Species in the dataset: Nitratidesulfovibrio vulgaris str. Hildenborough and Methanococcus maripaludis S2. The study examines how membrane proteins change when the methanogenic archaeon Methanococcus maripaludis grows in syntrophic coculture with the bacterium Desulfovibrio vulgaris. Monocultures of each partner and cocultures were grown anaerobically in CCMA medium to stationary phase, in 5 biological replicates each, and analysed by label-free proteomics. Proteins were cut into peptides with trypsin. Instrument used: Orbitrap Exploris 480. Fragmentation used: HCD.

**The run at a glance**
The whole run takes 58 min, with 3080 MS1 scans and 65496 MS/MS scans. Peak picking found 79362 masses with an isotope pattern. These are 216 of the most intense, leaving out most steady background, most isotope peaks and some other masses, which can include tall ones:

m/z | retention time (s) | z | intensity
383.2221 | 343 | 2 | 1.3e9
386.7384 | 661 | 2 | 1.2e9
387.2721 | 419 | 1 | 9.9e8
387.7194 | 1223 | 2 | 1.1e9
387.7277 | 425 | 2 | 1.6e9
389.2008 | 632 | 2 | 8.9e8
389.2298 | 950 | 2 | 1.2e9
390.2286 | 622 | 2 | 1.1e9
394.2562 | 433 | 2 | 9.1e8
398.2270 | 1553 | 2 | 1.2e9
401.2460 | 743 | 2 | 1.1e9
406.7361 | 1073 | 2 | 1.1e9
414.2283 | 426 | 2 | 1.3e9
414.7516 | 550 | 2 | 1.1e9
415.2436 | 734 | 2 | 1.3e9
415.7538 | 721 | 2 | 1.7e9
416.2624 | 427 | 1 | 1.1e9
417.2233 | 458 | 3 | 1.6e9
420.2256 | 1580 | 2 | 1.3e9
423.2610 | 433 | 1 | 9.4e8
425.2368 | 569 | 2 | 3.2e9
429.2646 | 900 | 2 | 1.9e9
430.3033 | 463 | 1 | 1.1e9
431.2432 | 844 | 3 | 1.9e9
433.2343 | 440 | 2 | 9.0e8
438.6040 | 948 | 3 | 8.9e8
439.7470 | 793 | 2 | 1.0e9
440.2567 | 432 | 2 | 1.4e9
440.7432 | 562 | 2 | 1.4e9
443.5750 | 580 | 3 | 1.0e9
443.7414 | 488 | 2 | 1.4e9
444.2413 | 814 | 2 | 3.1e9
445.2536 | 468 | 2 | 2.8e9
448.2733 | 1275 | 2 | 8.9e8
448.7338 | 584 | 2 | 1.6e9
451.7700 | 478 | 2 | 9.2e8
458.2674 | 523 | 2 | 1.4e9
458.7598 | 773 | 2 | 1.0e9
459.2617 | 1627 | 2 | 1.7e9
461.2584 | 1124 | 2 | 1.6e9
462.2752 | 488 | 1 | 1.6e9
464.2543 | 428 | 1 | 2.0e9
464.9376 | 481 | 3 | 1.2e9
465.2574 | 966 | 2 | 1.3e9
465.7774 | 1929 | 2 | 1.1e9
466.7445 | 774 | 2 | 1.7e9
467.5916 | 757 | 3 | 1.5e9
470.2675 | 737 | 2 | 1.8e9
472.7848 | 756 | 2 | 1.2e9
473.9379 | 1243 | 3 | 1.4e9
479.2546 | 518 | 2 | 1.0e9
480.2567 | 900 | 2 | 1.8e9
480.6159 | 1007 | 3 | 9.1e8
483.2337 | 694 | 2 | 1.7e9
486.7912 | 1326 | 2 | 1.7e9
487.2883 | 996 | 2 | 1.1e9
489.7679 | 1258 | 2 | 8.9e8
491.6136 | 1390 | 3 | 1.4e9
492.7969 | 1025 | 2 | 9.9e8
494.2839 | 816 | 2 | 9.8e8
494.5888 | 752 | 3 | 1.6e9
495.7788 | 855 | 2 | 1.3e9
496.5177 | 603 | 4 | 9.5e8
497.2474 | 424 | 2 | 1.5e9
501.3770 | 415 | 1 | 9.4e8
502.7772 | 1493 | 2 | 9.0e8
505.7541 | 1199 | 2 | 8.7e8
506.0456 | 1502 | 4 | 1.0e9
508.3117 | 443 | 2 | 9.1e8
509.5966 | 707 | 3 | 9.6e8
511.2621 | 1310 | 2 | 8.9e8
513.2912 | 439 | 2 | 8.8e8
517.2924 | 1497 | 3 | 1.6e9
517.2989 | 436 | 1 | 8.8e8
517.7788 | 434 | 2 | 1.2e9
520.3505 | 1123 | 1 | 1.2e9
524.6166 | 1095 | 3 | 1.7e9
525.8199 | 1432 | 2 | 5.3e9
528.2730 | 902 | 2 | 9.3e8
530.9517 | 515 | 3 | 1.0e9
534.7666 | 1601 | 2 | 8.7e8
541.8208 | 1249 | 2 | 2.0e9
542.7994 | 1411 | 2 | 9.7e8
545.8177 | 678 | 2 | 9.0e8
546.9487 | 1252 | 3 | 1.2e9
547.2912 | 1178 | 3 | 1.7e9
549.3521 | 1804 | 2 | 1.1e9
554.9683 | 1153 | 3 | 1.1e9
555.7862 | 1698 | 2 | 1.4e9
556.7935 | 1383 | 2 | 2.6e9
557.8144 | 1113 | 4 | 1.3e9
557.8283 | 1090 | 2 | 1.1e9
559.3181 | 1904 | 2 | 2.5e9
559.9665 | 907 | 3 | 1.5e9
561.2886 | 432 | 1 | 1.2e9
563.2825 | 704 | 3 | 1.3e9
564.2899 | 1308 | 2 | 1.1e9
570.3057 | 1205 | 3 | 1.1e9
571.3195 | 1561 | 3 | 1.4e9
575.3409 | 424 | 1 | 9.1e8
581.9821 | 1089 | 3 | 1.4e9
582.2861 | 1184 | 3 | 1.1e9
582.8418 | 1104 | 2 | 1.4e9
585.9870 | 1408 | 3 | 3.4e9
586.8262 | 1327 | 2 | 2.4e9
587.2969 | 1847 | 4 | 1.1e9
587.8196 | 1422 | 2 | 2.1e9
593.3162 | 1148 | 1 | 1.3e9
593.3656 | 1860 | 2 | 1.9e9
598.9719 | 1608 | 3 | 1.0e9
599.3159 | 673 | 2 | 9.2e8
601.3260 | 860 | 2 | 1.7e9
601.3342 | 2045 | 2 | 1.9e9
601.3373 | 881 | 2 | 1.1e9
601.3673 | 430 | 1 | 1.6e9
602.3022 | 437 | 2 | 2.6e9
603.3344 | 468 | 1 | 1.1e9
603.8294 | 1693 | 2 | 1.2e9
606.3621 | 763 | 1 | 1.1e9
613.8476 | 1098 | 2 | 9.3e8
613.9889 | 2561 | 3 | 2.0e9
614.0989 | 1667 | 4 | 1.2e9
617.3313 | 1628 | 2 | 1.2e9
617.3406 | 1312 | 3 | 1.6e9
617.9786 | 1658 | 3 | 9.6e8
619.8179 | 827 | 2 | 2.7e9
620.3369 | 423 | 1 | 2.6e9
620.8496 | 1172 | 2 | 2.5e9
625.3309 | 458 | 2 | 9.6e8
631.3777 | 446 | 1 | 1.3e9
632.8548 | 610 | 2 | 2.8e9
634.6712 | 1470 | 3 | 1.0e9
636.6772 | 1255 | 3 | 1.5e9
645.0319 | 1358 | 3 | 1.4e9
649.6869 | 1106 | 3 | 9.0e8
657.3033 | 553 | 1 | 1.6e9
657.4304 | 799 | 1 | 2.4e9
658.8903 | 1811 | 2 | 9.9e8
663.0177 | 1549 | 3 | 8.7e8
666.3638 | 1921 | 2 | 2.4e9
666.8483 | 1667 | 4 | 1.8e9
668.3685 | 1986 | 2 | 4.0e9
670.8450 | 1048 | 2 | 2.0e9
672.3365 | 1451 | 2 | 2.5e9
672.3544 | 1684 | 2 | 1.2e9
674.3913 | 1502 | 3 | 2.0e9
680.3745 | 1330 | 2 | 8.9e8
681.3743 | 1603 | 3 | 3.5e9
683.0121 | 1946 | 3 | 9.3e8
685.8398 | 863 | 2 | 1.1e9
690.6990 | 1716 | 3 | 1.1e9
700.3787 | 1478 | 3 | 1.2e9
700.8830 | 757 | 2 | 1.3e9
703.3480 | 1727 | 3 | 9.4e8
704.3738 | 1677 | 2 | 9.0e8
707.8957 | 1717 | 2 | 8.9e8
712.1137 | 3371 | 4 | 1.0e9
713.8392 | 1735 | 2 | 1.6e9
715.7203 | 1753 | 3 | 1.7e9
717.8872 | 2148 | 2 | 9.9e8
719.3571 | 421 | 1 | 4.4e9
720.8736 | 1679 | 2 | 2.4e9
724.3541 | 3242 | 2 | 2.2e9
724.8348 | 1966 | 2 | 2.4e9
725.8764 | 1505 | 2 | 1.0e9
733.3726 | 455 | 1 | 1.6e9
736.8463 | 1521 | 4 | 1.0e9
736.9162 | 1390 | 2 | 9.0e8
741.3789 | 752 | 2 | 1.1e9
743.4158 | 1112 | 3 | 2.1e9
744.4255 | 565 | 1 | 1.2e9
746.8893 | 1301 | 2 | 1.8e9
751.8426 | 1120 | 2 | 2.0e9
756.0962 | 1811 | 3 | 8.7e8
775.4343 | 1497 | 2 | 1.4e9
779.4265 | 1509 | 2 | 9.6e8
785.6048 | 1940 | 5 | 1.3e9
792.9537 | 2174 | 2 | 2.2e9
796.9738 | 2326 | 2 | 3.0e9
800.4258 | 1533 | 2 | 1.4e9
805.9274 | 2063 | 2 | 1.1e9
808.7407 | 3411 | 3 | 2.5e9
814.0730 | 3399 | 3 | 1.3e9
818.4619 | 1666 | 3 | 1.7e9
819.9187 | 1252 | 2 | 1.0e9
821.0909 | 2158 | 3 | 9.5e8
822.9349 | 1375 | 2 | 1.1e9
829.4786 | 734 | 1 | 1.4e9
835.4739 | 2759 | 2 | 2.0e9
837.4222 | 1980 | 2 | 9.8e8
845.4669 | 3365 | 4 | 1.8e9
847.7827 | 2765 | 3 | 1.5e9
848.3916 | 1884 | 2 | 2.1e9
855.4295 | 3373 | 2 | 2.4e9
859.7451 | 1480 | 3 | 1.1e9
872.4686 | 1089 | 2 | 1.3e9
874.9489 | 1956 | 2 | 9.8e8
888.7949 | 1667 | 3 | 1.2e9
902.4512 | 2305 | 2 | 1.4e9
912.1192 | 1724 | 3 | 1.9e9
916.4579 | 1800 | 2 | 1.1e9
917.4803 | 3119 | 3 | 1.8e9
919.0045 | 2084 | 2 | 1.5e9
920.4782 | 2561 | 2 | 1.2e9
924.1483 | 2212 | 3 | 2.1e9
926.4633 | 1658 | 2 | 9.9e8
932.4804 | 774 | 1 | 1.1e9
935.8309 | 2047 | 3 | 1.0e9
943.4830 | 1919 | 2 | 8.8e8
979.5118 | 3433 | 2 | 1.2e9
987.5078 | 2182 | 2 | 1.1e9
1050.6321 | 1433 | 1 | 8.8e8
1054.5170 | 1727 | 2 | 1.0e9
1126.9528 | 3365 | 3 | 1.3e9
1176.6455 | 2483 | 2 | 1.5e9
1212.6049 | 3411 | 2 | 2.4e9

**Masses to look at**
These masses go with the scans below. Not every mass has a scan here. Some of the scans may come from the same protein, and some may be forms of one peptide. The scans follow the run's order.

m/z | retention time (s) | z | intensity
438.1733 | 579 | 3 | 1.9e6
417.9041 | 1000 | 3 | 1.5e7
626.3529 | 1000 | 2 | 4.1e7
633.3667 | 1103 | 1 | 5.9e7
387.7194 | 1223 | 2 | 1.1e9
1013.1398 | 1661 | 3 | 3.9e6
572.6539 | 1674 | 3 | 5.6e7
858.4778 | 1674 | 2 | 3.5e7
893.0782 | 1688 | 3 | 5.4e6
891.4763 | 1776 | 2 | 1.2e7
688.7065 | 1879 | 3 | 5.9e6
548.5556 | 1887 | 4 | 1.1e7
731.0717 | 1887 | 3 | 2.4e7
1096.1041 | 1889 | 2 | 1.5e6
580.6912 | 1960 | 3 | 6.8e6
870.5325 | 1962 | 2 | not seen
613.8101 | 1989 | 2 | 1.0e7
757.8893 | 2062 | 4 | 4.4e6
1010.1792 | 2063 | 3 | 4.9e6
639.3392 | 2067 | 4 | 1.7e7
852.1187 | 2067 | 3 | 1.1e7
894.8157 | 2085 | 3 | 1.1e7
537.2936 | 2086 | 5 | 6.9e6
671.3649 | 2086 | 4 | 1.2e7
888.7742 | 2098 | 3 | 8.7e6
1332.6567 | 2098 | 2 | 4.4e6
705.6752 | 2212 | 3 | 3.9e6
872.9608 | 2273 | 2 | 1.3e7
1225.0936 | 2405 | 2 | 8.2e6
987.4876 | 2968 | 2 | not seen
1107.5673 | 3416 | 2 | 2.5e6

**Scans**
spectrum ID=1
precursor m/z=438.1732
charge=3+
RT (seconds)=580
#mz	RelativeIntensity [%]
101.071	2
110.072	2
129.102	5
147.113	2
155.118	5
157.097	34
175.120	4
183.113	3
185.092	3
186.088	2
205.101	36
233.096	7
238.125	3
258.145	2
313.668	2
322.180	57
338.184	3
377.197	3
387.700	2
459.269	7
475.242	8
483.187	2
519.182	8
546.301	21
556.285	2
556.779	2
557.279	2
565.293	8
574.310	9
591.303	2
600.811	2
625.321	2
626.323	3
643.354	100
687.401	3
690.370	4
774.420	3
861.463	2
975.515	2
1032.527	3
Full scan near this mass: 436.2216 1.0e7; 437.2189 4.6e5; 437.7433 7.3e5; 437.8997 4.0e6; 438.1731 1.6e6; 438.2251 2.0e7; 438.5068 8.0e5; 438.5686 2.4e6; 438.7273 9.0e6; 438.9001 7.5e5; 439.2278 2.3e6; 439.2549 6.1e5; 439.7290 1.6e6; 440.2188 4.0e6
Assigned peaks: no ion series assigned
Assignment: unidentified

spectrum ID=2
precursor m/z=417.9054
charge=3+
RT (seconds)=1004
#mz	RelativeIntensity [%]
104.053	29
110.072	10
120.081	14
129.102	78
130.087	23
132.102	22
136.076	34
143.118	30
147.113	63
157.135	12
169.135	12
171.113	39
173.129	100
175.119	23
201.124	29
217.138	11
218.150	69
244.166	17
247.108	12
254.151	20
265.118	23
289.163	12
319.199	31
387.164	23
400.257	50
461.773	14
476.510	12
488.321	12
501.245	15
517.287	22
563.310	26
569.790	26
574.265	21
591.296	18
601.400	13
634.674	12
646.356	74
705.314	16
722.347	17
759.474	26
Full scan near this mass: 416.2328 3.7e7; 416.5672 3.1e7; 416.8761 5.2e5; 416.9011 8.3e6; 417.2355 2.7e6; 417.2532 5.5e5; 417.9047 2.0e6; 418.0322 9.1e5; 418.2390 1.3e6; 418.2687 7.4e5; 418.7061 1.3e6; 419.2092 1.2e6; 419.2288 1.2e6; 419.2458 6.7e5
Assigned peaks:
129.102 → y1-H2O
130.087 → y1-NH3
136.076 → imm. Y
147.113 → y1
173.129 → a2
201.124 → b2
461.773 → y8^2
488.321 → y4
517.287 → y9-H2O^2
601.400 → y5
759.474 → y7
Assignment: SLEYGTLNKVK, probability 0.95
Source protein: 7-cyano-7-deazaguanine synthase (queC, Q6M0P3)

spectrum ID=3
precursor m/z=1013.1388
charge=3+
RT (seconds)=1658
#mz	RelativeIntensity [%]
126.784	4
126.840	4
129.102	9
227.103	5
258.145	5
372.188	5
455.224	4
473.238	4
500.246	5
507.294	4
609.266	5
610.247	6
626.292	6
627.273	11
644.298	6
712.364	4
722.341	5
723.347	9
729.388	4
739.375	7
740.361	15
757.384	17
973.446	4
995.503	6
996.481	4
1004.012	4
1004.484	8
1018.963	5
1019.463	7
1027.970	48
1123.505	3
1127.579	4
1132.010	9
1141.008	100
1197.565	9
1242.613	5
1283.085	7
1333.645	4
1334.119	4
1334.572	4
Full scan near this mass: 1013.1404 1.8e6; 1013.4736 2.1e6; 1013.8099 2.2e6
Assigned peaks:
129.102 → y1-H2O
227.103 → int(PE)
258.145 → b3
372.188 → b4
455.224 → b5-H2O
473.238 → b5
507.294 → y4
626.292 → b7-H2O
627.273 → b7-NH3
644.298 → b7
729.388 → a8
739.375 → b8-H2O
740.361 → b8-NH3
757.384 → b8
1018.963 → y17-H2O^2
1019.463 → y17-NH3^2
1027.970 → y17^2
1127.579 → y9
1132.010 → y19-H2O^2
1141.008 → y19^2
1197.565 → y20^2
1242.613 → y10
1283.085 → y22^2
Assignment: SGLNTGNIPEPENEDLDDFEKSEKTMK, probability 0.90
Source protein: 7-cyano-7-deazaguanine synthase (queC, Q6M0P3)

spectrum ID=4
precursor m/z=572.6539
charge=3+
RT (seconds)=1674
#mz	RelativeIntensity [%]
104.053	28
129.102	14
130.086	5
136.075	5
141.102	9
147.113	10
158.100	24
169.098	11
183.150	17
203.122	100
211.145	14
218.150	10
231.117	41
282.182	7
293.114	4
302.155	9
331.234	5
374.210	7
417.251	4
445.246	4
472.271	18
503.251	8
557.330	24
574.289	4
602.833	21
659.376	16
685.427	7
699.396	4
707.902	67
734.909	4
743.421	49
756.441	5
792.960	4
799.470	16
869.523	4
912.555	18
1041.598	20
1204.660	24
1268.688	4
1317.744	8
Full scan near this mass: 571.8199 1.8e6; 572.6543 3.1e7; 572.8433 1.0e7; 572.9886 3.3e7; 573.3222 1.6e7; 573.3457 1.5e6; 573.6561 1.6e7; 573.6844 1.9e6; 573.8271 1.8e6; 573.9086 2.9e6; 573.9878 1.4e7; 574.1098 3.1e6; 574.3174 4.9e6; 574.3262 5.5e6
Assigned peaks:
104.053 → imm. M
129.102 → y1-H2O
130.086 → y1-NH3
136.075 → imm. Y
141.102 → int(AP-CO)
147.113 → y1
169.098 → int(AP)
183.150 → int(PL-CO)
203.122 → a2
211.145 → int(PL)
218.150 → y2
231.117 → b2
282.182 → int(APL)
293.114 → int(YE)
302.155 → b3
331.234 → y3
374.210 → int(PLY)
445.246 → int(APLY)
472.271 → y12^3
503.251 → int(PLYE)
557.330 → y5
602.833 → y10^2
659.376 → y11^2
685.427 → y6
699.396 → y12-NH3^2
707.902 → y12^2
734.909 → y13-NH3^2
743.421 → y13^2
792.960 → y14^2
799.470 → y7
912.555 → y8
1041.598 → y9
1204.660 → y10
1317.744 → y11
Assignment: MVAPLYELNKPEIAK, probability 0.99
Source protein: 7-cyano-7-deazaguanine synthase (queC, Q6M0P3)

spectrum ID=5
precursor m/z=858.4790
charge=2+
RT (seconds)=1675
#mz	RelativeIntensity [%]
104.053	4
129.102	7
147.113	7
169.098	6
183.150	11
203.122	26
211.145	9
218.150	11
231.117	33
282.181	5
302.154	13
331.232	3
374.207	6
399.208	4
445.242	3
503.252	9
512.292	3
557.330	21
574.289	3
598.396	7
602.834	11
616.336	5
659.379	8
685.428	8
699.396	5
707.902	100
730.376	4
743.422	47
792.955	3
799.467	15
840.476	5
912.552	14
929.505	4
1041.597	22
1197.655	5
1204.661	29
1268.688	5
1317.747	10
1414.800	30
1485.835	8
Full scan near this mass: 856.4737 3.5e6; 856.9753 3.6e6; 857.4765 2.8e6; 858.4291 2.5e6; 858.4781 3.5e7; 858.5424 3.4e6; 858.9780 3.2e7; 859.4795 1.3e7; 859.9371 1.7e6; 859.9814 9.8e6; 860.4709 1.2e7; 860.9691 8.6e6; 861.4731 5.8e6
The same neutral mass as scan 4, at another charge and at about the same time. Shared peaks include that scan's y9, y10, y10^2, y11, y11^2, y12^2, y13^2 and y14^2.
Assigned peaks:
104.053 → imm. M
129.102 → y1-H2O
147.113 → y1
169.098 → int(AP)
183.150 → int(PL-CO)
203.122 → a2
211.145 → int(PL)
218.150 → y2
231.117 → b2
282.181 → int(APL)
302.154 → b3
331.232 → y3
374.207 → int(PLY)
399.208 → b4
503.252 → int(PLYE)
512.292 → b5
557.330 → y5
602.834 → y10^2
616.336 → int(PLYEL)
659.379 → y11^2
685.428 → y6
699.396 → y12-NH3^2
707.902 → y12^2
730.376 → int(PLYELN)
743.422 → y13^2
792.955 → y14^2
799.467 → y7
912.552 → y8
1041.597 → y9
1204.661 → y10
1317.747 → y11
1414.800 → y12
1485.835 → y13
Assignment: MVAPLYELNKPEIAK, probability 0.99
Source protein: 7-cyano-7-deazaguanine synthase (queC, Q6M0P3)

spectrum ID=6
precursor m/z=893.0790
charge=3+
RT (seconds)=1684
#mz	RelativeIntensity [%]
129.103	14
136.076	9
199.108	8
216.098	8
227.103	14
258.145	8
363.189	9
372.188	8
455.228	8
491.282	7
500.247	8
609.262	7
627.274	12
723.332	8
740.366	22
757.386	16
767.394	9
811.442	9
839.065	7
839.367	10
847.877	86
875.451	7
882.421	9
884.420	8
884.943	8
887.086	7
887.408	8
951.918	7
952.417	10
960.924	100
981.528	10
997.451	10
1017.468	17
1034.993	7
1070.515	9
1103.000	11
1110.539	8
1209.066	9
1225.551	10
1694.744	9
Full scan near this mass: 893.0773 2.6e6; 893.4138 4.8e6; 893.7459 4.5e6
Against scan 3, the neutral mass is about 360.18 Da lighter. Shared peaks include scan 3's b3, b4 and b8. Shifted by that mass, divided by the ion's charge: scan 3's y9 to 767.394 (y6 here), y10 to 882.421 (y7 here), y17^2 to 847.877 (y14^2 here), y19^2 to 960.924 (y16^2 here), y20^2 to 1017.468 (y17^2 here).
Assigned peaks:
129.103 → y1-H2O
199.108 → int(PE-CO)
216.098 → int(NT)
227.103 → int(PE)
258.145 → b3
363.189 → y3
372.188 → b4
455.228 → b5-H2O
491.282 → y4
627.274 → b7-NH3
740.366 → b8-NH3
757.386 → b8
767.394 → y6
839.367 → y14-NH3^2
847.877 → y14^2
882.421 → y7
887.408 → p-NH3^3
951.918 → y16-H2O^2
952.417 → y16-NH3^2
960.924 → y16^2
997.451 → y8
1017.468 → y17^2
1103.000 → y19^2
1110.539 → y9
1694.744 → y14
Assignment: SGLNTGNIPEPENEDLDDFEKSEK, probability 0.99
Source protein: 7-cyano-7-deazaguanine synthase (queC, Q6M0P3)

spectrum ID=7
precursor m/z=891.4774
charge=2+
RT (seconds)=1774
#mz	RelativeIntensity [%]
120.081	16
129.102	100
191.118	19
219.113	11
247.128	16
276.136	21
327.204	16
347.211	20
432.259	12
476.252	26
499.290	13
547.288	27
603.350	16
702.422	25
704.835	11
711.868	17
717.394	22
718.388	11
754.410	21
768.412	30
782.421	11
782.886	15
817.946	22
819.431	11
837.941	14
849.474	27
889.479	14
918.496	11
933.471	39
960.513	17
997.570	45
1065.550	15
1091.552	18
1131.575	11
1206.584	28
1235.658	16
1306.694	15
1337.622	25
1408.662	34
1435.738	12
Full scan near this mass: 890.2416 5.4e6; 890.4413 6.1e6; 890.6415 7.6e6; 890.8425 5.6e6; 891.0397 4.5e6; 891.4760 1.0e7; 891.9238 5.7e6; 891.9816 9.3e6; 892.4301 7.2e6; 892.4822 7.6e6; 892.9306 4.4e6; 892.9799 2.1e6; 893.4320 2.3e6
Assigned peaks:
120.081 → imm. F
191.118 → a2
219.113 → b2
247.128 → y2
327.204 → int(PTK)
347.211 → b3
476.252 → b4
547.288 → b5
603.350 → int(PTKYL)
702.422 → int(PTKYLV)
711.868 → b13^2
717.394 → b7
768.412 → b14^2
782.421 → y14^2
817.946 → b15^2
849.474 → y7
933.471 → b9
1065.550 → y9
1131.575 → b11
1235.658 → y11
1306.694 → y12
1435.738 → y13
Assignment: AFKEAGITDPTKYLVE, probability 0.75 / AFKEAGITDPTKYIVE, probability 0.25
The I/L forms fit the peaks equally well.
Source protein: 7-cyano-7-deazaguanine synthase (queC, Q6M0P3)
Apparently also in the isolation window: AFGVAMDMATQIDERK (2+, m/z 891.93): b3 276.136, y3 432.259, y7 889.479, y8 960.513, y9 1091.552, y10 1206.584, y11 1337.622, y12 1408.662

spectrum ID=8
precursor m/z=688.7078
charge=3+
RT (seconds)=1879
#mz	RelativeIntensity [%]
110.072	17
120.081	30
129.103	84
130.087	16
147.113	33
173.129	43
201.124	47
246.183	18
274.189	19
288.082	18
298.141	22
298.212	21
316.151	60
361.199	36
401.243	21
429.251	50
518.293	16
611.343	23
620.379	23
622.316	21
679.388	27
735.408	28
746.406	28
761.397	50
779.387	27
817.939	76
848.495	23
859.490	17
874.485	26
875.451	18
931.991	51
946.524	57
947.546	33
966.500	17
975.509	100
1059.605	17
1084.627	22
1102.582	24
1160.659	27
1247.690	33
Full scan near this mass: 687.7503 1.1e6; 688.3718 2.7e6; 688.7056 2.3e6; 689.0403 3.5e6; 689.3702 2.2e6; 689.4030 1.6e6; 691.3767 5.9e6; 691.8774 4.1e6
Assigned peaks:
110.072 → imm. H
120.081 → imm. F
129.103 → y1-H2O
130.087 → y1-NH3
147.113 → y1
173.129 → a2
201.124 → b2
246.183 → y2
298.141 → b3-H2O
316.151 → b3
611.343 → y10^2
620.379 → y5
735.408 → y6
761.397 → y13^2
817.939 → y14^2
848.495 → y7
874.485 → y15^2
931.991 → y16^2
966.500 → y17-H2O^2
975.509 → y17^2
1084.627 → y9
Assignment: ISDILNADHHVIDINFVK at M+1, probability 0.99
Source protein: 7-cyano-7-deazaguanine synthase (queC, Q6M0P3)

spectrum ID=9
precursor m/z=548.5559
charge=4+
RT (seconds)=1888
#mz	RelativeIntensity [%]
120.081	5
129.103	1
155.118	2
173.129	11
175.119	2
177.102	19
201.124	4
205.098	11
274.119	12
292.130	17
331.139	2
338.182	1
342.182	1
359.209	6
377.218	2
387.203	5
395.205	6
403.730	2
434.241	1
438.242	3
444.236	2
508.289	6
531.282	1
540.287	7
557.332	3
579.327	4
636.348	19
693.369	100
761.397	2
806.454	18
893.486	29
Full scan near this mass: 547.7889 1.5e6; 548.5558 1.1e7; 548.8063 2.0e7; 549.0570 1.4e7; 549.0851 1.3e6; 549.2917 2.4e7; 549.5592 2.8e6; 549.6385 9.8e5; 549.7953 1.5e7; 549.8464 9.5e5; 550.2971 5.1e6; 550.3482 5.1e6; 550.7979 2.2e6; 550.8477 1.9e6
Assigned peaks: no ion series assigned
Assignment: no reliable match
Some peaks fit a peptide that may have been co-isolated: GFSIGGALGYR (2+, m/z 549.29): y1 175.119, b2 205.098, b3 292.130, y2 338.182, y3 395.205, y4 508.289, y5 579.327, y6 636.348, y7 693.369, y8 806.454, y9 893.486

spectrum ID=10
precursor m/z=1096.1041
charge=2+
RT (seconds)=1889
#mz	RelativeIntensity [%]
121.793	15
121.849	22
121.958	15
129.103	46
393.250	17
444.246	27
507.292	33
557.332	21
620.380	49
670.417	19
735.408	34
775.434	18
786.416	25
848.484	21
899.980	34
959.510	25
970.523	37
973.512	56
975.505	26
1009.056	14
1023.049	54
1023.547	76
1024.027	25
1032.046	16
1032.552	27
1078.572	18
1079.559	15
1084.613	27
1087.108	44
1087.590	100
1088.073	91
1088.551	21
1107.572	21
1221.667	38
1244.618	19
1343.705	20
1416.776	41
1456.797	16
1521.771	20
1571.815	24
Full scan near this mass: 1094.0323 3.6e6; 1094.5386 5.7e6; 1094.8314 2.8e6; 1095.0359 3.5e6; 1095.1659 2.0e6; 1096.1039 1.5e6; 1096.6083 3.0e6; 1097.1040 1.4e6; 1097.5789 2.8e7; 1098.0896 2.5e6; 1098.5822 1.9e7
Assigned peaks:
129.103 → y1-H2O
393.250 → y3
444.246 → b4
507.292 → y4
557.332 → b5
620.380 → y5
670.417 → b6
735.408 → y6
786.416 → b14^2
848.484 → y7
899.980 → b16^2
970.523 → b9
973.512 → b17^2
975.505 → y17^2
1023.049 → b18^2
1023.547 → y18-NH3^2
1032.046 → y18^2
1032.552 → y18^2 M+1
1084.613 → y9
1087.108 → p-H2O^2
1087.590 → p-NH3^2
1107.572 → b10
1221.667 → y10
1244.618 → b11
1343.705 → b12
1456.797 → b13
1521.771 → y13
1571.815 → b14
Assignment: KISDILNADHHVIDINFVK, probability 0.99
Source protein: 7-cyano-7-deazaguanine synthase (queC, Q6M0P3)

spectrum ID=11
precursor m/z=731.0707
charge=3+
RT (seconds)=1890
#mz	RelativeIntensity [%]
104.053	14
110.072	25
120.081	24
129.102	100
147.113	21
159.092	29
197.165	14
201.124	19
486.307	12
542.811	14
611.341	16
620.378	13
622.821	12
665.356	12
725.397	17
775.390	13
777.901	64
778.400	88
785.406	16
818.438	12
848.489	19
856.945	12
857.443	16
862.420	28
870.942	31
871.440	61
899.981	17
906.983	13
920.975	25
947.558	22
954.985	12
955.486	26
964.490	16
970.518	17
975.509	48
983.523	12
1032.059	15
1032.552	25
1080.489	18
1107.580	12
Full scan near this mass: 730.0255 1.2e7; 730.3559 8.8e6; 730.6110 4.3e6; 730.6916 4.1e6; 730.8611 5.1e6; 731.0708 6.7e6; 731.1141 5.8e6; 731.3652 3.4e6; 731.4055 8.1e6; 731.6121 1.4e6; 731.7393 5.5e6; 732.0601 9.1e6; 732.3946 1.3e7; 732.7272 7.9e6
Same neutral mass as scan 10, at another charge and at about the same time. The peaks in common include scan 10's b9, b10, b16^2, y5, y7, y17^2 and y18^2.
Assigned peaks:
110.072 → imm. H
120.081 → imm. F
129.102 → y1-H2O
147.113 → y1
542.811 → y9^2
611.341 → y10^2
620.378 → y5
622.821 → b11^2
725.397 → p-NH3^3
777.901 → b14-NH3^2
778.400 → b14-NH3^2 M+1
848.489 → y7
899.981 → b16^2
947.558 → y8
970.518 → b9
975.509 → y17^2
1032.059 → y18^2
1032.552 → y18^2 M+1
1107.580 → b10
Assignment: KISDILNADHHVIDINFVK, probability 0.99
Source protein: 7-cyano-7-deazaguanine synthase (queC, Q6M0P3)

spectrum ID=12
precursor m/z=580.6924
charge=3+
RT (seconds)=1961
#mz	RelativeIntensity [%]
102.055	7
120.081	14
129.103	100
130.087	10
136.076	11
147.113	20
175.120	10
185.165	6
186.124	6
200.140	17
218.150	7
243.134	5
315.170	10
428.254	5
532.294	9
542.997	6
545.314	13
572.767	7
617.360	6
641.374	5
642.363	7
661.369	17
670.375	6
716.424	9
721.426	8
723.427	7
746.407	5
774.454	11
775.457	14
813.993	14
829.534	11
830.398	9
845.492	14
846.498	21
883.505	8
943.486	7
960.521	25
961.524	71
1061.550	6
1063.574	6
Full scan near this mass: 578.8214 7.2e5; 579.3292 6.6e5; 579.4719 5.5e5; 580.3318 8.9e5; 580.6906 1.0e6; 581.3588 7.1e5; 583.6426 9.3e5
Assigned peaks:
102.055 → imm. E
129.103 → y1-H2O
130.087 → y1-NH3
147.113 → y1
428.254 → b4
542.997 → y14^3
670.375 → b6
716.424 → y6
721.426 → y12^2
813.993 → y14^2
Assignment: LGKELELKLDLEVLK, probability 0.65 / LGKELELKLDLEVIK, probability 0.25
The I/L forms fit the peaks equally well.
Source protein: 7-cyano-7-deazaguanine synthase (queC, Q6M0P3)

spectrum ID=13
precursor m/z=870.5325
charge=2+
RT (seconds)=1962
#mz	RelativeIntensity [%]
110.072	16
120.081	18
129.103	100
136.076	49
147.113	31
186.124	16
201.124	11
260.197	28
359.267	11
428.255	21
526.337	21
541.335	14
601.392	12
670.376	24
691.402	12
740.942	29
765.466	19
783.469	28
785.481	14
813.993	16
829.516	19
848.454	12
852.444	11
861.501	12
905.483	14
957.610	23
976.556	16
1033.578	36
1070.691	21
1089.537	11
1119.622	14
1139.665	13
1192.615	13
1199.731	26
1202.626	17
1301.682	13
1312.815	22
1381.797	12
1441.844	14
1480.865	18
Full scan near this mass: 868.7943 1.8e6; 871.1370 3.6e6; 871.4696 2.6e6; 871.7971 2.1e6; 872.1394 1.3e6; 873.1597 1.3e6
Assigned peaks:
129.103 → y1-H2O
147.113 → y1
186.124 → int(GK)
260.197 → y2
359.267 → y3
428.255 → b4
541.335 → b5
601.392 → y5
670.376 → b6
691.402 → b12^2
740.942 → b13^2
765.466 → b7-H2O
783.469 → b7
785.481 → y13^2
813.993 → y14^2
829.516 → y7
957.610 → y8
1070.691 → y9
1139.665 → b10
1199.731 → y10
1312.815 → y11
1381.797 → b12
1441.844 → y12
1480.865 → b13
Assignment: LGKELELKLDLEVLK, probability 0.75 / LGKELELKLDLEVIK, probability 0.25
The I/L forms fit the peaks equally well.
Source protein: 7-cyano-7-deazaguanine synthase (queC, Q6M0P3)
Apparently also in the isolation window: MVEEIKPDFIVYIGPNPAAPGPKK (3+, m/z 870.81): y5 526.337, y10 976.556, y11 1033.578, b9 1089.537, b10 1202.626, b11 1301.682

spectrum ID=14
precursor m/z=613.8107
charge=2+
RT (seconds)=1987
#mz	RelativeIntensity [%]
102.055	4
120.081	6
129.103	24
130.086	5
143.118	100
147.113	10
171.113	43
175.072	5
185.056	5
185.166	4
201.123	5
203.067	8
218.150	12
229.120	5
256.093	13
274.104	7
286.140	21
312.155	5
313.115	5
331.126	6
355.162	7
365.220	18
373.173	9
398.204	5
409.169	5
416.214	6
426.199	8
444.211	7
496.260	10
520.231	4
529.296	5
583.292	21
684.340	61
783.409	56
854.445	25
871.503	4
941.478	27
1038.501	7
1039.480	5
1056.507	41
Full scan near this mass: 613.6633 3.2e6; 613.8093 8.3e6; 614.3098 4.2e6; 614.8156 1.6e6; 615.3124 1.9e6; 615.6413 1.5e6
Assigned peaks:
120.081 → imm. F
129.103 → y1-H2O
130.086 → y1-NH3
143.118 → a2
147.113 → y1
171.113 → b2
175.072 → int(DS-CO)
185.056 → int(DS-H2O)
201.123 → y2-NH3
203.067 → int(DS)
218.150 → y2
229.120 → int(LD)
256.093 → int(DSA-H2O)
274.104 → int(DSA)
286.140 → b3
355.162 → b4-H2O
365.220 → y3
373.173 → b4
416.214 → a5
426.199 → b5-H2O
444.211 → b5
496.260 → y4
583.292 → y5
684.340 → y6
783.409 → y7
854.445 → y8
941.478 → y9
1038.501 → y10-H2O
1039.480 → y10-NH3
1056.507 → y10
Assignment: GLDSAVTSMFAK, probability 0.99
Source protein: 7-cyano-7-deazaguanine synthase (queC, Q6M0P3)

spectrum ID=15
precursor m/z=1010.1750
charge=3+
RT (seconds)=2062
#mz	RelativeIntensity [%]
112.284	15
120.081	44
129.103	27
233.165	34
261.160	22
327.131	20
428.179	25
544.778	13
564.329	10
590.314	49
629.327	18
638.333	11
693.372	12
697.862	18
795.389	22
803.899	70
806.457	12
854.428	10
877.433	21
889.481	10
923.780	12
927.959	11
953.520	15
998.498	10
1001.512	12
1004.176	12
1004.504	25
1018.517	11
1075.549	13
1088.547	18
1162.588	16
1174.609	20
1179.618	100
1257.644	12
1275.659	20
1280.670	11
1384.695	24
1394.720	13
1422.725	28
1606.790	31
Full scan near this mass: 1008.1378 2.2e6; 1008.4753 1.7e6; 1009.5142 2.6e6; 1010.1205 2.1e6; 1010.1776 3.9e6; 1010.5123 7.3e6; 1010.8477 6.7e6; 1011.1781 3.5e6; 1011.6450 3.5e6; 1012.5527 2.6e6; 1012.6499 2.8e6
Assigned peaks:
120.081 → imm. F
129.103 → y1-H2O
233.165 → a2
261.160 → b2
327.131 → int(PDN)
428.179 → int(PDNT)
564.329 → y4
590.314 → y9^2
629.327 → b12-H2O^2
638.333 → b12^2
693.372 → y5
697.862 → y11^2
795.389 → y13-NH3^2
803.899 → y13^2
806.457 → y6
877.433 → y14^2
889.481 → b8
927.959 → y15^2
953.520 → y7
1001.512 → b9-NH3
1004.176 → p-H2O^3
1004.504 → p-NH3^3
1018.517 → b9
1075.549 → b10
1162.588 → y9-NH3
1174.609 → b11
1179.618 → y9
1257.644 → b12-H2O
1275.659 → b12
1280.670 → y10
1384.695 → b24^2
1394.720 → y11
1422.725 → b13
1606.790 → y13
Assignment: IFSGLNKEEGVTFPDNTPEFIERFNK, probability 0.99
Source protein: 7-cyano-7-deazaguanine synthase (queC, Q6M0P3)

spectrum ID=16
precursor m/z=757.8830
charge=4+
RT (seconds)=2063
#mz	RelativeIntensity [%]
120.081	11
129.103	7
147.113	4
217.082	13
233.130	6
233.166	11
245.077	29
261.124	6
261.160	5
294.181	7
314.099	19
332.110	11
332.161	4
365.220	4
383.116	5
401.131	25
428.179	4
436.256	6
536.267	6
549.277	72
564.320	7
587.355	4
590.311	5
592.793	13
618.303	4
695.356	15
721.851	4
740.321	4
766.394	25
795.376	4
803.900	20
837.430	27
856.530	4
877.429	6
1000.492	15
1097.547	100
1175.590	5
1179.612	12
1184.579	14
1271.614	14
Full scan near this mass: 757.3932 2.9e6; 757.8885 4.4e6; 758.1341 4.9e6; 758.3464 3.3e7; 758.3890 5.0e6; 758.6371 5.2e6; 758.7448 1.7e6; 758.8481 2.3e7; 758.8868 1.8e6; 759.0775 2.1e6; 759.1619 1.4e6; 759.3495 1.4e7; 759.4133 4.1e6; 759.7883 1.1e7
The same neutral mass as scan 15, in a different charge state and at about the same time. Recurring here: that scan's b2, y4, y9, y9^2, y13^2 and y14^2.
Assigned peaks:
120.081 → imm. F
129.103 → y1-H2O
147.113 → y1
233.166 → a2
261.160 → b2
536.267 → y13^3
564.320 → y4
590.311 → y9^2
795.376 → y13-NH3^2
803.900 → y13^2
877.429 → y14^2
1179.612 → y9
Assignment: IFSGLNKEEGVTFPDNTPEFIERFNK, probability 0.60 / anything else, probability 0.40
Source protein: 7-cyano-7-deazaguanine synthase (queC, Q6M0P3), if the peptide is right
Apparently also in the isolation window: DESSPYAAMQAAFK (2+, m/z 758.34): b2 245.077, y2 294.181, b3 332.110, y3 365.220, y4 436.256, y6 695.356, y7 766.394, y8 837.430, y9 1000.492, y10 1097.547, y11 1184.579, y12 1271.614

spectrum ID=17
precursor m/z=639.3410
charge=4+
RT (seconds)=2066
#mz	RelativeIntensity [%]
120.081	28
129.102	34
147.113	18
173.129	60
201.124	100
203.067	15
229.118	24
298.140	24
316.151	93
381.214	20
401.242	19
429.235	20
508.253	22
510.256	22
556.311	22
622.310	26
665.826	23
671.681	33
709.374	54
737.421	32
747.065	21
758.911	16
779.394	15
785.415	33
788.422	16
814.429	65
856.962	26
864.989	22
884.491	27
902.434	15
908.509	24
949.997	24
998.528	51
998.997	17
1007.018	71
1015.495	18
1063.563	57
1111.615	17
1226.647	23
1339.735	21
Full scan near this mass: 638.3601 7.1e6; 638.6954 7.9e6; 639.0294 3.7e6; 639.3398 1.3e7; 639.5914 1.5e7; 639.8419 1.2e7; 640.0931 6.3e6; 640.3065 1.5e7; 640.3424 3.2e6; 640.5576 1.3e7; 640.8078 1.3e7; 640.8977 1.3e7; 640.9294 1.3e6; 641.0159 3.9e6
Assigned peaks:
120.081 → imm. F
129.102 → y1-H2O
147.113 → y1
173.129 → a2
201.124 → b2
203.067 → int(SD)
229.118 → int(DI)
298.140 → b3-H2O
316.151 → b3
381.214 → y3
401.242 → a4
429.235 → b4
510.256 → y4
556.311 → y9^2
671.681 → y17^3
709.374 → y18^3
737.421 → y6
747.065 → y19^3
785.415 → y20^3
788.422 → y13^2
814.429 → y21^3
856.962 → y14^2
884.491 → y7
949.997 → y16^2
998.528 → y8
1007.018 → y17^2
1063.563 → y18^2
1111.615 → y9
1226.647 → y10
1339.735 → y11
Assignment: ISDILNADHHVIDINFVKEFSK, probability 0.99
Source protein: 7-cyano-7-deazaguanine synthase (queC, Q6M0P3)

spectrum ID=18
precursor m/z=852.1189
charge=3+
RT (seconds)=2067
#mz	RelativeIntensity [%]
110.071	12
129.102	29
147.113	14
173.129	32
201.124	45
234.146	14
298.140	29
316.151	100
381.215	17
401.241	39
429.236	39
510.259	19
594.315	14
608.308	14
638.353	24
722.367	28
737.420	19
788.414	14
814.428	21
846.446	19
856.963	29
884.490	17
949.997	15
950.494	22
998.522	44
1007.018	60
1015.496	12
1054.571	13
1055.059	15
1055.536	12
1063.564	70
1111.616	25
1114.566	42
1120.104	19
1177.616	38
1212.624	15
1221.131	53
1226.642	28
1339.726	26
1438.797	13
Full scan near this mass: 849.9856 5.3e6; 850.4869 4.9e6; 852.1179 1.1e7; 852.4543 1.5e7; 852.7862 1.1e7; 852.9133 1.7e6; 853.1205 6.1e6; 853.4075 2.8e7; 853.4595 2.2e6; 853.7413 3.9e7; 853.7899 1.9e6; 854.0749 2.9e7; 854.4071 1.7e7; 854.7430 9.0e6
Same neutral mass as scan 17, at another charge and at about the same time. The peaks in common include that scan's y9, y10, y11, y14^2, y16^2, y17^2, y18^2 and y21^3.
Assigned peaks:
110.071 → imm. H
129.102 → y1-H2O
147.113 → y1
173.129 → a2
201.124 → b2
234.146 → y2
298.140 → b3-H2O
316.151 → b3
381.215 → y3
401.241 → a4
429.236 → b4
510.259 → y4
608.308 → b11^2
638.353 → y5
722.367 → b13^2
737.420 → y6
814.428 → y21^3
846.446 → p-NH3^3
856.963 → y14^2
884.490 → y7
949.997 → y16^2
950.494 → b17-NH3^2
998.522 → y8
1007.018 → y17^2
1063.564 → y18^2
1111.616 → y9
1120.104 → y19^2
1177.616 → y20^2
1212.624 → y21-NH3^2
1221.131 → y21^2
1226.642 → y10
1339.726 → y11
1438.797 → y12
Assignment: ISDILNADHHVIDINFVKEFSK, probability 0.99
Source protein: 7-cyano-7-deazaguanine synthase (queC, Q6M0P3)

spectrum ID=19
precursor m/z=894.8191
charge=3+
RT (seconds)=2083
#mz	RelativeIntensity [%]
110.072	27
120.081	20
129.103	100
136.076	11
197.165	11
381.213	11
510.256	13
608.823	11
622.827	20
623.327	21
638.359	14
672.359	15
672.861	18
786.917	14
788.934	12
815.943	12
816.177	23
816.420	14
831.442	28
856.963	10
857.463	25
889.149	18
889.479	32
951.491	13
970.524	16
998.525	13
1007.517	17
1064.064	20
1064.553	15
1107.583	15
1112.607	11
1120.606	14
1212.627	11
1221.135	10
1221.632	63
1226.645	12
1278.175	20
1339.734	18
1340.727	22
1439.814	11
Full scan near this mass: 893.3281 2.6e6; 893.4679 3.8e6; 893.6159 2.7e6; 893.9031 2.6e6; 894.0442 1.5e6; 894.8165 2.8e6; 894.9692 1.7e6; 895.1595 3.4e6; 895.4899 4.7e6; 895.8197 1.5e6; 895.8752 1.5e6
Against scan 17, the neutral mass is about 128.10 Da heavier. Recurring here: scan 17's y3, y4, y8, y10, y11 and y14^2.
Assigned peaks:
110.072 → imm. H
120.081 → imm. F
129.103 → y1-H2O
381.213 → y3
510.256 → y4
622.827 → b11^2
623.327 → b11^2 M+1
638.359 → y5
672.359 → b12^2
672.861 → b12^2 M+1
856.963 → y14^2
889.149 → p-NH3^3
889.479 → p-NH3^3 M+1
970.524 → b9
998.525 → y8
1107.583 → b10
1212.627 → y21-NH3^2
1221.135 → y21^2
1226.645 → y10
1339.734 → y11
1340.727 → y11 M+1
Assignment: KISDILNADHHVIDINFVKEFSK, probability 0.90
Source protein: 7-cyano-7-deazaguanine synthase (queC, Q6M0P3)

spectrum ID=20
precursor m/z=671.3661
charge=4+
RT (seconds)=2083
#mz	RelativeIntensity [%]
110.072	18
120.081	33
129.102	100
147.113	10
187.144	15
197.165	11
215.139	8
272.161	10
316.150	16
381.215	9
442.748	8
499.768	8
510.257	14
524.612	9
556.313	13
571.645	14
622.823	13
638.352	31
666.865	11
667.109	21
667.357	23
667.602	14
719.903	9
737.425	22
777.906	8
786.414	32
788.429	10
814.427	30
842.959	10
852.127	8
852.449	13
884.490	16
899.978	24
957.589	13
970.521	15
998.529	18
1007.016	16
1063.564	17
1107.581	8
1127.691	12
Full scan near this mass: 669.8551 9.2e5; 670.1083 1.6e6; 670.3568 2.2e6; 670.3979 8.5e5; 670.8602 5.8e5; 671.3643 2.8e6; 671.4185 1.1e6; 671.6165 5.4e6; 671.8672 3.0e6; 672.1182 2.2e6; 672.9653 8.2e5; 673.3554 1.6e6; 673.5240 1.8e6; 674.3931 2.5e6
The same neutral mass as scan 19, at another charge and at about the same time. Recurring here: that scan's b9, b10, b11^2, y3, y4, y5 and y8.
Assigned peaks:
110.072 → imm. H
120.081 → imm. F
129.102 → y1-H2O
147.113 → y1
316.150 → int(ISD)
381.215 → y3
442.748 → y7^2
499.768 → y8^2
510.257 → y4
524.612 → b14^3
556.313 → y9^2
571.645 → y14^3
622.823 → b11^2
638.352 → y5
666.865 → p-H2O^4
667.109 → p-NH3^4
667.357 → p-NH3^4 M+1
667.602 → p-NH3^4 M+2
719.903 → y12^2
737.425 → y6
777.906 → b14-NH3^2
786.414 → b14^2
788.429 → y13^2
814.427 → y21^3
842.959 → b15^2
884.490 → y7
899.978 → b16^2
970.521 → b9
998.529 → y8
1007.016 → y17^2
1063.564 → y18^2
1107.581 → b10
Assignment: KISDILNADHHVIDINFVKEFSK, probability 0.99
Source protein: 7-cyano-7-deazaguanine synthase (queC, Q6M0P3)

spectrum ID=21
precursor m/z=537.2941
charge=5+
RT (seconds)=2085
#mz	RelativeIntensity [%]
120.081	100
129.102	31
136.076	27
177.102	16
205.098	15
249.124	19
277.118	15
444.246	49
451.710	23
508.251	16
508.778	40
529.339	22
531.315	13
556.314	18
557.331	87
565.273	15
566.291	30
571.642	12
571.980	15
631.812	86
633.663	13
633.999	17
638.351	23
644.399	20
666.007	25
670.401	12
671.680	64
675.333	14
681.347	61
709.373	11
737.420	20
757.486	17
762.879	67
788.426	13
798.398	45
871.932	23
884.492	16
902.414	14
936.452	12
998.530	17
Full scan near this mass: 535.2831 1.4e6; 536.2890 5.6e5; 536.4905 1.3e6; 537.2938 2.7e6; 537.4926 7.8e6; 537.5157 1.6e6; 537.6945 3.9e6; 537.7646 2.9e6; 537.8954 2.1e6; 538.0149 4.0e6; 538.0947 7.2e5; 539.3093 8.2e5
Same neutral mass as scan 20, at another charge and at about the same time. Recurring here: that scan's y5, y6, y7, y8, y9^2, y13^2 and y14^3.
Assigned peaks:
120.081 → imm. F
129.102 → y1-H2O
444.246 → b4
556.314 → y9^2
557.331 → b5
571.642 → y14^3
571.980 → y14^3 M+1
633.663 → y16^3
633.999 → y16^3 M+1
638.351 → y5
671.680 → y17^3
709.373 → y18^3
737.420 → y6
788.426 → y13^2
884.492 → y7
998.530 → y8
Assignment: KISDILNADHHVIDINFVKEFSK, probability 0.99
Source protein: 7-cyano-7-deazaguanine synthase (queC, Q6M0P3)

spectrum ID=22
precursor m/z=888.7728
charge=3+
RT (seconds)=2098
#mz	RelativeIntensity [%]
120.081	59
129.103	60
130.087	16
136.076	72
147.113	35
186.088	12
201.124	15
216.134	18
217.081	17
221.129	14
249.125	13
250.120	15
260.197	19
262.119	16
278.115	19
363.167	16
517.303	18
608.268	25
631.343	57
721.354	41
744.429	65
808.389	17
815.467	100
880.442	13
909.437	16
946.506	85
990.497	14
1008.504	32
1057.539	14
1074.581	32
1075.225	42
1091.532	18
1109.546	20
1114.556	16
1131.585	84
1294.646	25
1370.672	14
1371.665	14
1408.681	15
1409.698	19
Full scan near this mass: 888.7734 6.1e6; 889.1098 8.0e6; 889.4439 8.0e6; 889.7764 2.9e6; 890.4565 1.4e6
Assigned peaks:
120.081 → imm. F
129.103 → y1-H2O
130.087 → y1-NH3
136.076 → imm. Y
147.113 → y1
186.088 → int(GQ)
201.124 → int(IS)
216.134 → b2
221.129 → int(TF-CO)
249.125 → int(TF)
250.120 → int(NY-CO)
260.197 → y2
262.119 → int(FN)
278.115 → int(NY)
363.167 → int(TFN)
517.303 → y4
608.268 → b5
631.343 → y5
721.354 → b6
744.429 → y6
808.389 → b7
815.467 → y7
909.437 → b8
946.506 → y8
990.497 → b9-H2O
1008.504 → b9
1057.539 → y9-NH3
1074.581 → y9
1091.532 → b10-H2O
1109.546 → b10
1114.556 → y10-NH3
1131.585 → y10
1294.646 → y11
1370.672 → b12
1371.665 → b12 M+1
1408.681 → y12
Assignment: SKNYDISTVTFNYGQMALNQEIK, probability 0.99
Source protein: 7-cyano-7-deazaguanine synthase (queC, Q6M0P3)

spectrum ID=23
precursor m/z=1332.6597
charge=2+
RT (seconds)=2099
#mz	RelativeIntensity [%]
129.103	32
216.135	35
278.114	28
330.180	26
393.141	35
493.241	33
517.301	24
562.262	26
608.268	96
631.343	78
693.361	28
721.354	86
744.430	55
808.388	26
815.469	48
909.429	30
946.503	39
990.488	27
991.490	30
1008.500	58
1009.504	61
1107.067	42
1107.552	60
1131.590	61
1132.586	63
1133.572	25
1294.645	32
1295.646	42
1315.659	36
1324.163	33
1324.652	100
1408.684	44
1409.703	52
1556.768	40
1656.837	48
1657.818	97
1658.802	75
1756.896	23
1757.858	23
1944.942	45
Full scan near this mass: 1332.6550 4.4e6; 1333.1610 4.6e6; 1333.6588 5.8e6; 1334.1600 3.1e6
Same neutral mass as scan 22, at another charge and at about the same time. Shared peaks include scan 22's y4, y5, y6, y7, y8, y10, y11 and y12.
Assigned peaks:
129.103 → y1-H2O
216.135 → b2
278.114 → int(NY)
330.180 → b3
393.141 → int(NYD)
493.241 → b4
517.301 → y4
608.268 → b5
631.343 → y5
693.361 → a6
721.354 → b6
744.430 → y6
808.388 → b7
815.469 → y7
909.429 → b8
946.503 → y8
990.488 → b9-H2O
991.490 → b9-NH3
1008.500 → b9
1009.504 → b9 M+1
1131.590 → y10
1132.586 → y10 M+1
1294.645 → y11
1295.646 → y11 M+1
1324.163 → p-NH3^2
1408.684 → y12
1656.837 → y14
Assignment: SKNYDISTVTFNYGQMALNQEIK, probability 0.99
Source protein: 7-cyano-7-deazaguanine synthase (queC, Q6M0P3)

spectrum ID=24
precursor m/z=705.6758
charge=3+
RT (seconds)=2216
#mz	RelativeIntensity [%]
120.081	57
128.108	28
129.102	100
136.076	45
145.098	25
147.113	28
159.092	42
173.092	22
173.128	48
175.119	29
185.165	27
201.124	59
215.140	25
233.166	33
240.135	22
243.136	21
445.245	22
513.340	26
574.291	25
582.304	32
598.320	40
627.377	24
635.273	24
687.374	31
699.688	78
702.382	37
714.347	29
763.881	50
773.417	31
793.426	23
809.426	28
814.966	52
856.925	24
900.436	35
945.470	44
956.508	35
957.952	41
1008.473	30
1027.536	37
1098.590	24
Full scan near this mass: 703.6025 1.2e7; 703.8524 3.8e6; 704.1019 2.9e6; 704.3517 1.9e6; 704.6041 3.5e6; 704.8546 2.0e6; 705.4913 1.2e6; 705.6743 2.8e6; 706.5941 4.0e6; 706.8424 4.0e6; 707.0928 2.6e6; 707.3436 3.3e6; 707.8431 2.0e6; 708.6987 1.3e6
Assigned peaks:
120.081 → imm. F
129.102 → y1-H2O
136.076 → imm. Y
147.113 → y1
159.092 → imm. W
173.128 → a2
201.124 → b2
714.347 → y12^2
763.881 → y13^2
793.426 → y7
856.925 → y14^2
900.436 → y15^2
957.952 → y16^2
1008.473 → y17^2
Assignment: VTDSWVDEDFKNALNYAK, probability 0.90
Source protein: Uncharacterized protein (MMP0218, Q6M0Q1)

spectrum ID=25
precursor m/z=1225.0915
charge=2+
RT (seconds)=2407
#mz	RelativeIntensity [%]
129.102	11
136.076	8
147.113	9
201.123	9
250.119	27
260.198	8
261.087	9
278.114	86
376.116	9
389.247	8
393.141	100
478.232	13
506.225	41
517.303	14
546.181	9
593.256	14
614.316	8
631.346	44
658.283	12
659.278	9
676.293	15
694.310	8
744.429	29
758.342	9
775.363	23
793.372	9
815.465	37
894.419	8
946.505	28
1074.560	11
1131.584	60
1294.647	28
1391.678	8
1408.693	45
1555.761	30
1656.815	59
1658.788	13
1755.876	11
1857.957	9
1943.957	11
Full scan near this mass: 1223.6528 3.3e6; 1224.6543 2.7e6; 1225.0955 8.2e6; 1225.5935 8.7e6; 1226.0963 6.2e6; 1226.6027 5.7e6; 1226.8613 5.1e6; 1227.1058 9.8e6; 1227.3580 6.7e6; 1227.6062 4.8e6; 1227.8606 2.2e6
Compared with scan 22, this peptide measures about 215.13 Da lighter. Shared peaks include scan 22's y5, y6, y7, y8, y9, y10, y11 and y12. Moved by the same mass: that scan's b5 to 393.141 (b3 here), b6 to 506.225 (b4 here), b7 to 593.256 (b5 here), b8 to 694.310 (b6 here), b9 to 793.372 (b7 here).
Assigned peaks:
129.102 → y1-H2O
136.076 → imm. Y
147.113 → y1
201.123 → int(IS)
250.119 → a2
260.198 → y2
261.087 → b2-NH3
278.114 → b2
376.116 → b3-NH3
393.141 → b3
478.232 → a4
506.225 → b4
517.303 → y4
593.256 → b5
614.316 → y5-NH3
631.346 → y5
676.293 → b6-H2O
694.310 → b6
744.429 → y6
775.363 → b7-H2O
793.372 → b7
815.465 → y7
894.419 → b8
946.505 → y8
1074.560 → y9
1131.584 → y10
1294.647 → y11
1391.678 → y12-NH3
1408.693 → y12
1555.761 → y13
1656.815 → y14
1755.876 → y15
1943.957 → y17
Assignment: NYDISTVTFNYGQMALNQEIK, probability 0.99
Source protein: 7-cyano-7-deazaguanine synthase (queC, Q6M0P3)

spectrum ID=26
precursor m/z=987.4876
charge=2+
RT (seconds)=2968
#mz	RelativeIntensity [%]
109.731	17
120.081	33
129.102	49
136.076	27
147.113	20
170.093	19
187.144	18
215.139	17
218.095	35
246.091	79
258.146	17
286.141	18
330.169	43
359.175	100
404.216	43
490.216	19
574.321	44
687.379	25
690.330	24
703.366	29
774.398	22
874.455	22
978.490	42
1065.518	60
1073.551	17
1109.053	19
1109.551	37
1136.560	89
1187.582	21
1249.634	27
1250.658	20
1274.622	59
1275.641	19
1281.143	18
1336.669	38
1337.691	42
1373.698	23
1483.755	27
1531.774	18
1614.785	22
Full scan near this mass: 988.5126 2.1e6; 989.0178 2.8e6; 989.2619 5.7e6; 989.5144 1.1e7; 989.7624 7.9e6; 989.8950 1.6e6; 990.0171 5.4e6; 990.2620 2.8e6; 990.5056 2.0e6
Assigned peaks:
120.081 → imm. F
129.102 → y1-H2O
147.113 → y1
218.095 → a2
246.091 → b2
258.146 → y2-H2O
330.169 → y3-NH3
359.175 → b3
404.216 → y4
490.216 → b4
574.321 → y6
703.366 → y7
774.398 → y8
978.490 → y10
1065.518 → y11
1136.560 → y12
1249.634 → y13
1336.669 → y14
1483.755 → y15
1614.785 → y16
Assignment: NMIMFSIASGFAEGIGAEK at M+1, probability 0.99
Source protein: 7-cyano-7-deazaguanine synthase (queC, Q6M0P3)

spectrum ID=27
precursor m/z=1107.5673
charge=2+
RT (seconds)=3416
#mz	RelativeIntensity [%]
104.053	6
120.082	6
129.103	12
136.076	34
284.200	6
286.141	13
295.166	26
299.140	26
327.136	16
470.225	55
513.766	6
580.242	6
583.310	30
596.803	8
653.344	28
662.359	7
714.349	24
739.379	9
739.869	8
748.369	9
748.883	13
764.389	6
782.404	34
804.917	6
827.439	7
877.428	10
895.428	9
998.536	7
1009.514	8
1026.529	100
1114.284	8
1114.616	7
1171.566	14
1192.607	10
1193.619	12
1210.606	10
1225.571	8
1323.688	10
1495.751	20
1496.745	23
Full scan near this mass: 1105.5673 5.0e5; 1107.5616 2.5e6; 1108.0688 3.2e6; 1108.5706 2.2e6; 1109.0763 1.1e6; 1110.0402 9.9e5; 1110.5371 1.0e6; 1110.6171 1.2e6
Assigned peaks: no ion series assigned
Assignment: no peptide assigned

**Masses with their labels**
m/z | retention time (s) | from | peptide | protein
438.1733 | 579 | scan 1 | unknown | -
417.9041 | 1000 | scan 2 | SLEYGTLNKVK | queC
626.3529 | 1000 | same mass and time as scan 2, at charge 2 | SLEYGTLNKVK | queC
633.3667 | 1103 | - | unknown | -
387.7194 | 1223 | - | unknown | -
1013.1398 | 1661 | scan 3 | SGLNTGNIPEPENEDLDDFEKSEKTMK | queC
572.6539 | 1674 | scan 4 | MVAPLYELNKPEIAK | queC
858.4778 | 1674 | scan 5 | MVAPLYELNKPEIAK | queC
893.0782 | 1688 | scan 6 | SGLNTGNIPEPENEDLDDFEKSEK | queC
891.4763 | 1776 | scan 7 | AFKEAGITDPTKYLVE (I or L uncertain) | queC
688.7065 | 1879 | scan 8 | ISDILNADHHVIDINFVK at M+1 | queC
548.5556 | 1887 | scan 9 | unknown | -
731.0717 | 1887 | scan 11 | KISDILNADHHVIDINFVK | queC
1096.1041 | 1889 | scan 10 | KISDILNADHHVIDINFVK | queC
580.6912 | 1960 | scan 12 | LGKELELKLDLEVLK (I or L uncertain) | queC
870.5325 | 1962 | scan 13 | LGKELELKLDLEVLK (I or L uncertain) | queC
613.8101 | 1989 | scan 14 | GLDSAVTSMFAK | queC
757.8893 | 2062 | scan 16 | IFSGLNKEEGVTFPDNTPEFIERFNK (uncertain) | queC, if the peptide is right
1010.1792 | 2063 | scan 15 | IFSGLNKEEGVTFPDNTPEFIERFNK | queC
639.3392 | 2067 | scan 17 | ISDILNADHHVIDINFVKEFSK | queC
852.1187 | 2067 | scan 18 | ISDILNADHHVIDINFVKEFSK | queC
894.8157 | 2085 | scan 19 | KISDILNADHHVIDINFVKEFSK | queC
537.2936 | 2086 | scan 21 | KISDILNADHHVIDINFVKEFSK | queC
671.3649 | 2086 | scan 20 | KISDILNADHHVIDINFVKEFSK | queC
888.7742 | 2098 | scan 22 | SKNYDISTVTFNYGQMALNQEIK | queC
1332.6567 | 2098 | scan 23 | SKNYDISTVTFNYGQMALNQEIK | queC
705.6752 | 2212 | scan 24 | VTDSWVDEDFKNALNYAK | Uncharacterized protein (Q6M0Q1)
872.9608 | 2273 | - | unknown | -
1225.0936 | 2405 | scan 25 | NYDISTVTFNYGQMALNQEIK | queC
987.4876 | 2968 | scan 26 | NMIMFSIASGFAEGIGAEK at M+1 | queC
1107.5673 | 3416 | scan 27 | unknown | -

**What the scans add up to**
- Scans 2, 3, 4, 5, 6, 7, 8, 10, 11, 12, 13, 14, 15, 17, 18, 19, 20, 21, 22, 23, 25 and 26: 15 peptides of 7-cyano-7-deazaguanine synthase (queC, Q6M0P3). These scans cover residues 10-44, 48-97, 105-190 and 218-233 of its 233 residues. Scan 16 may belong here too.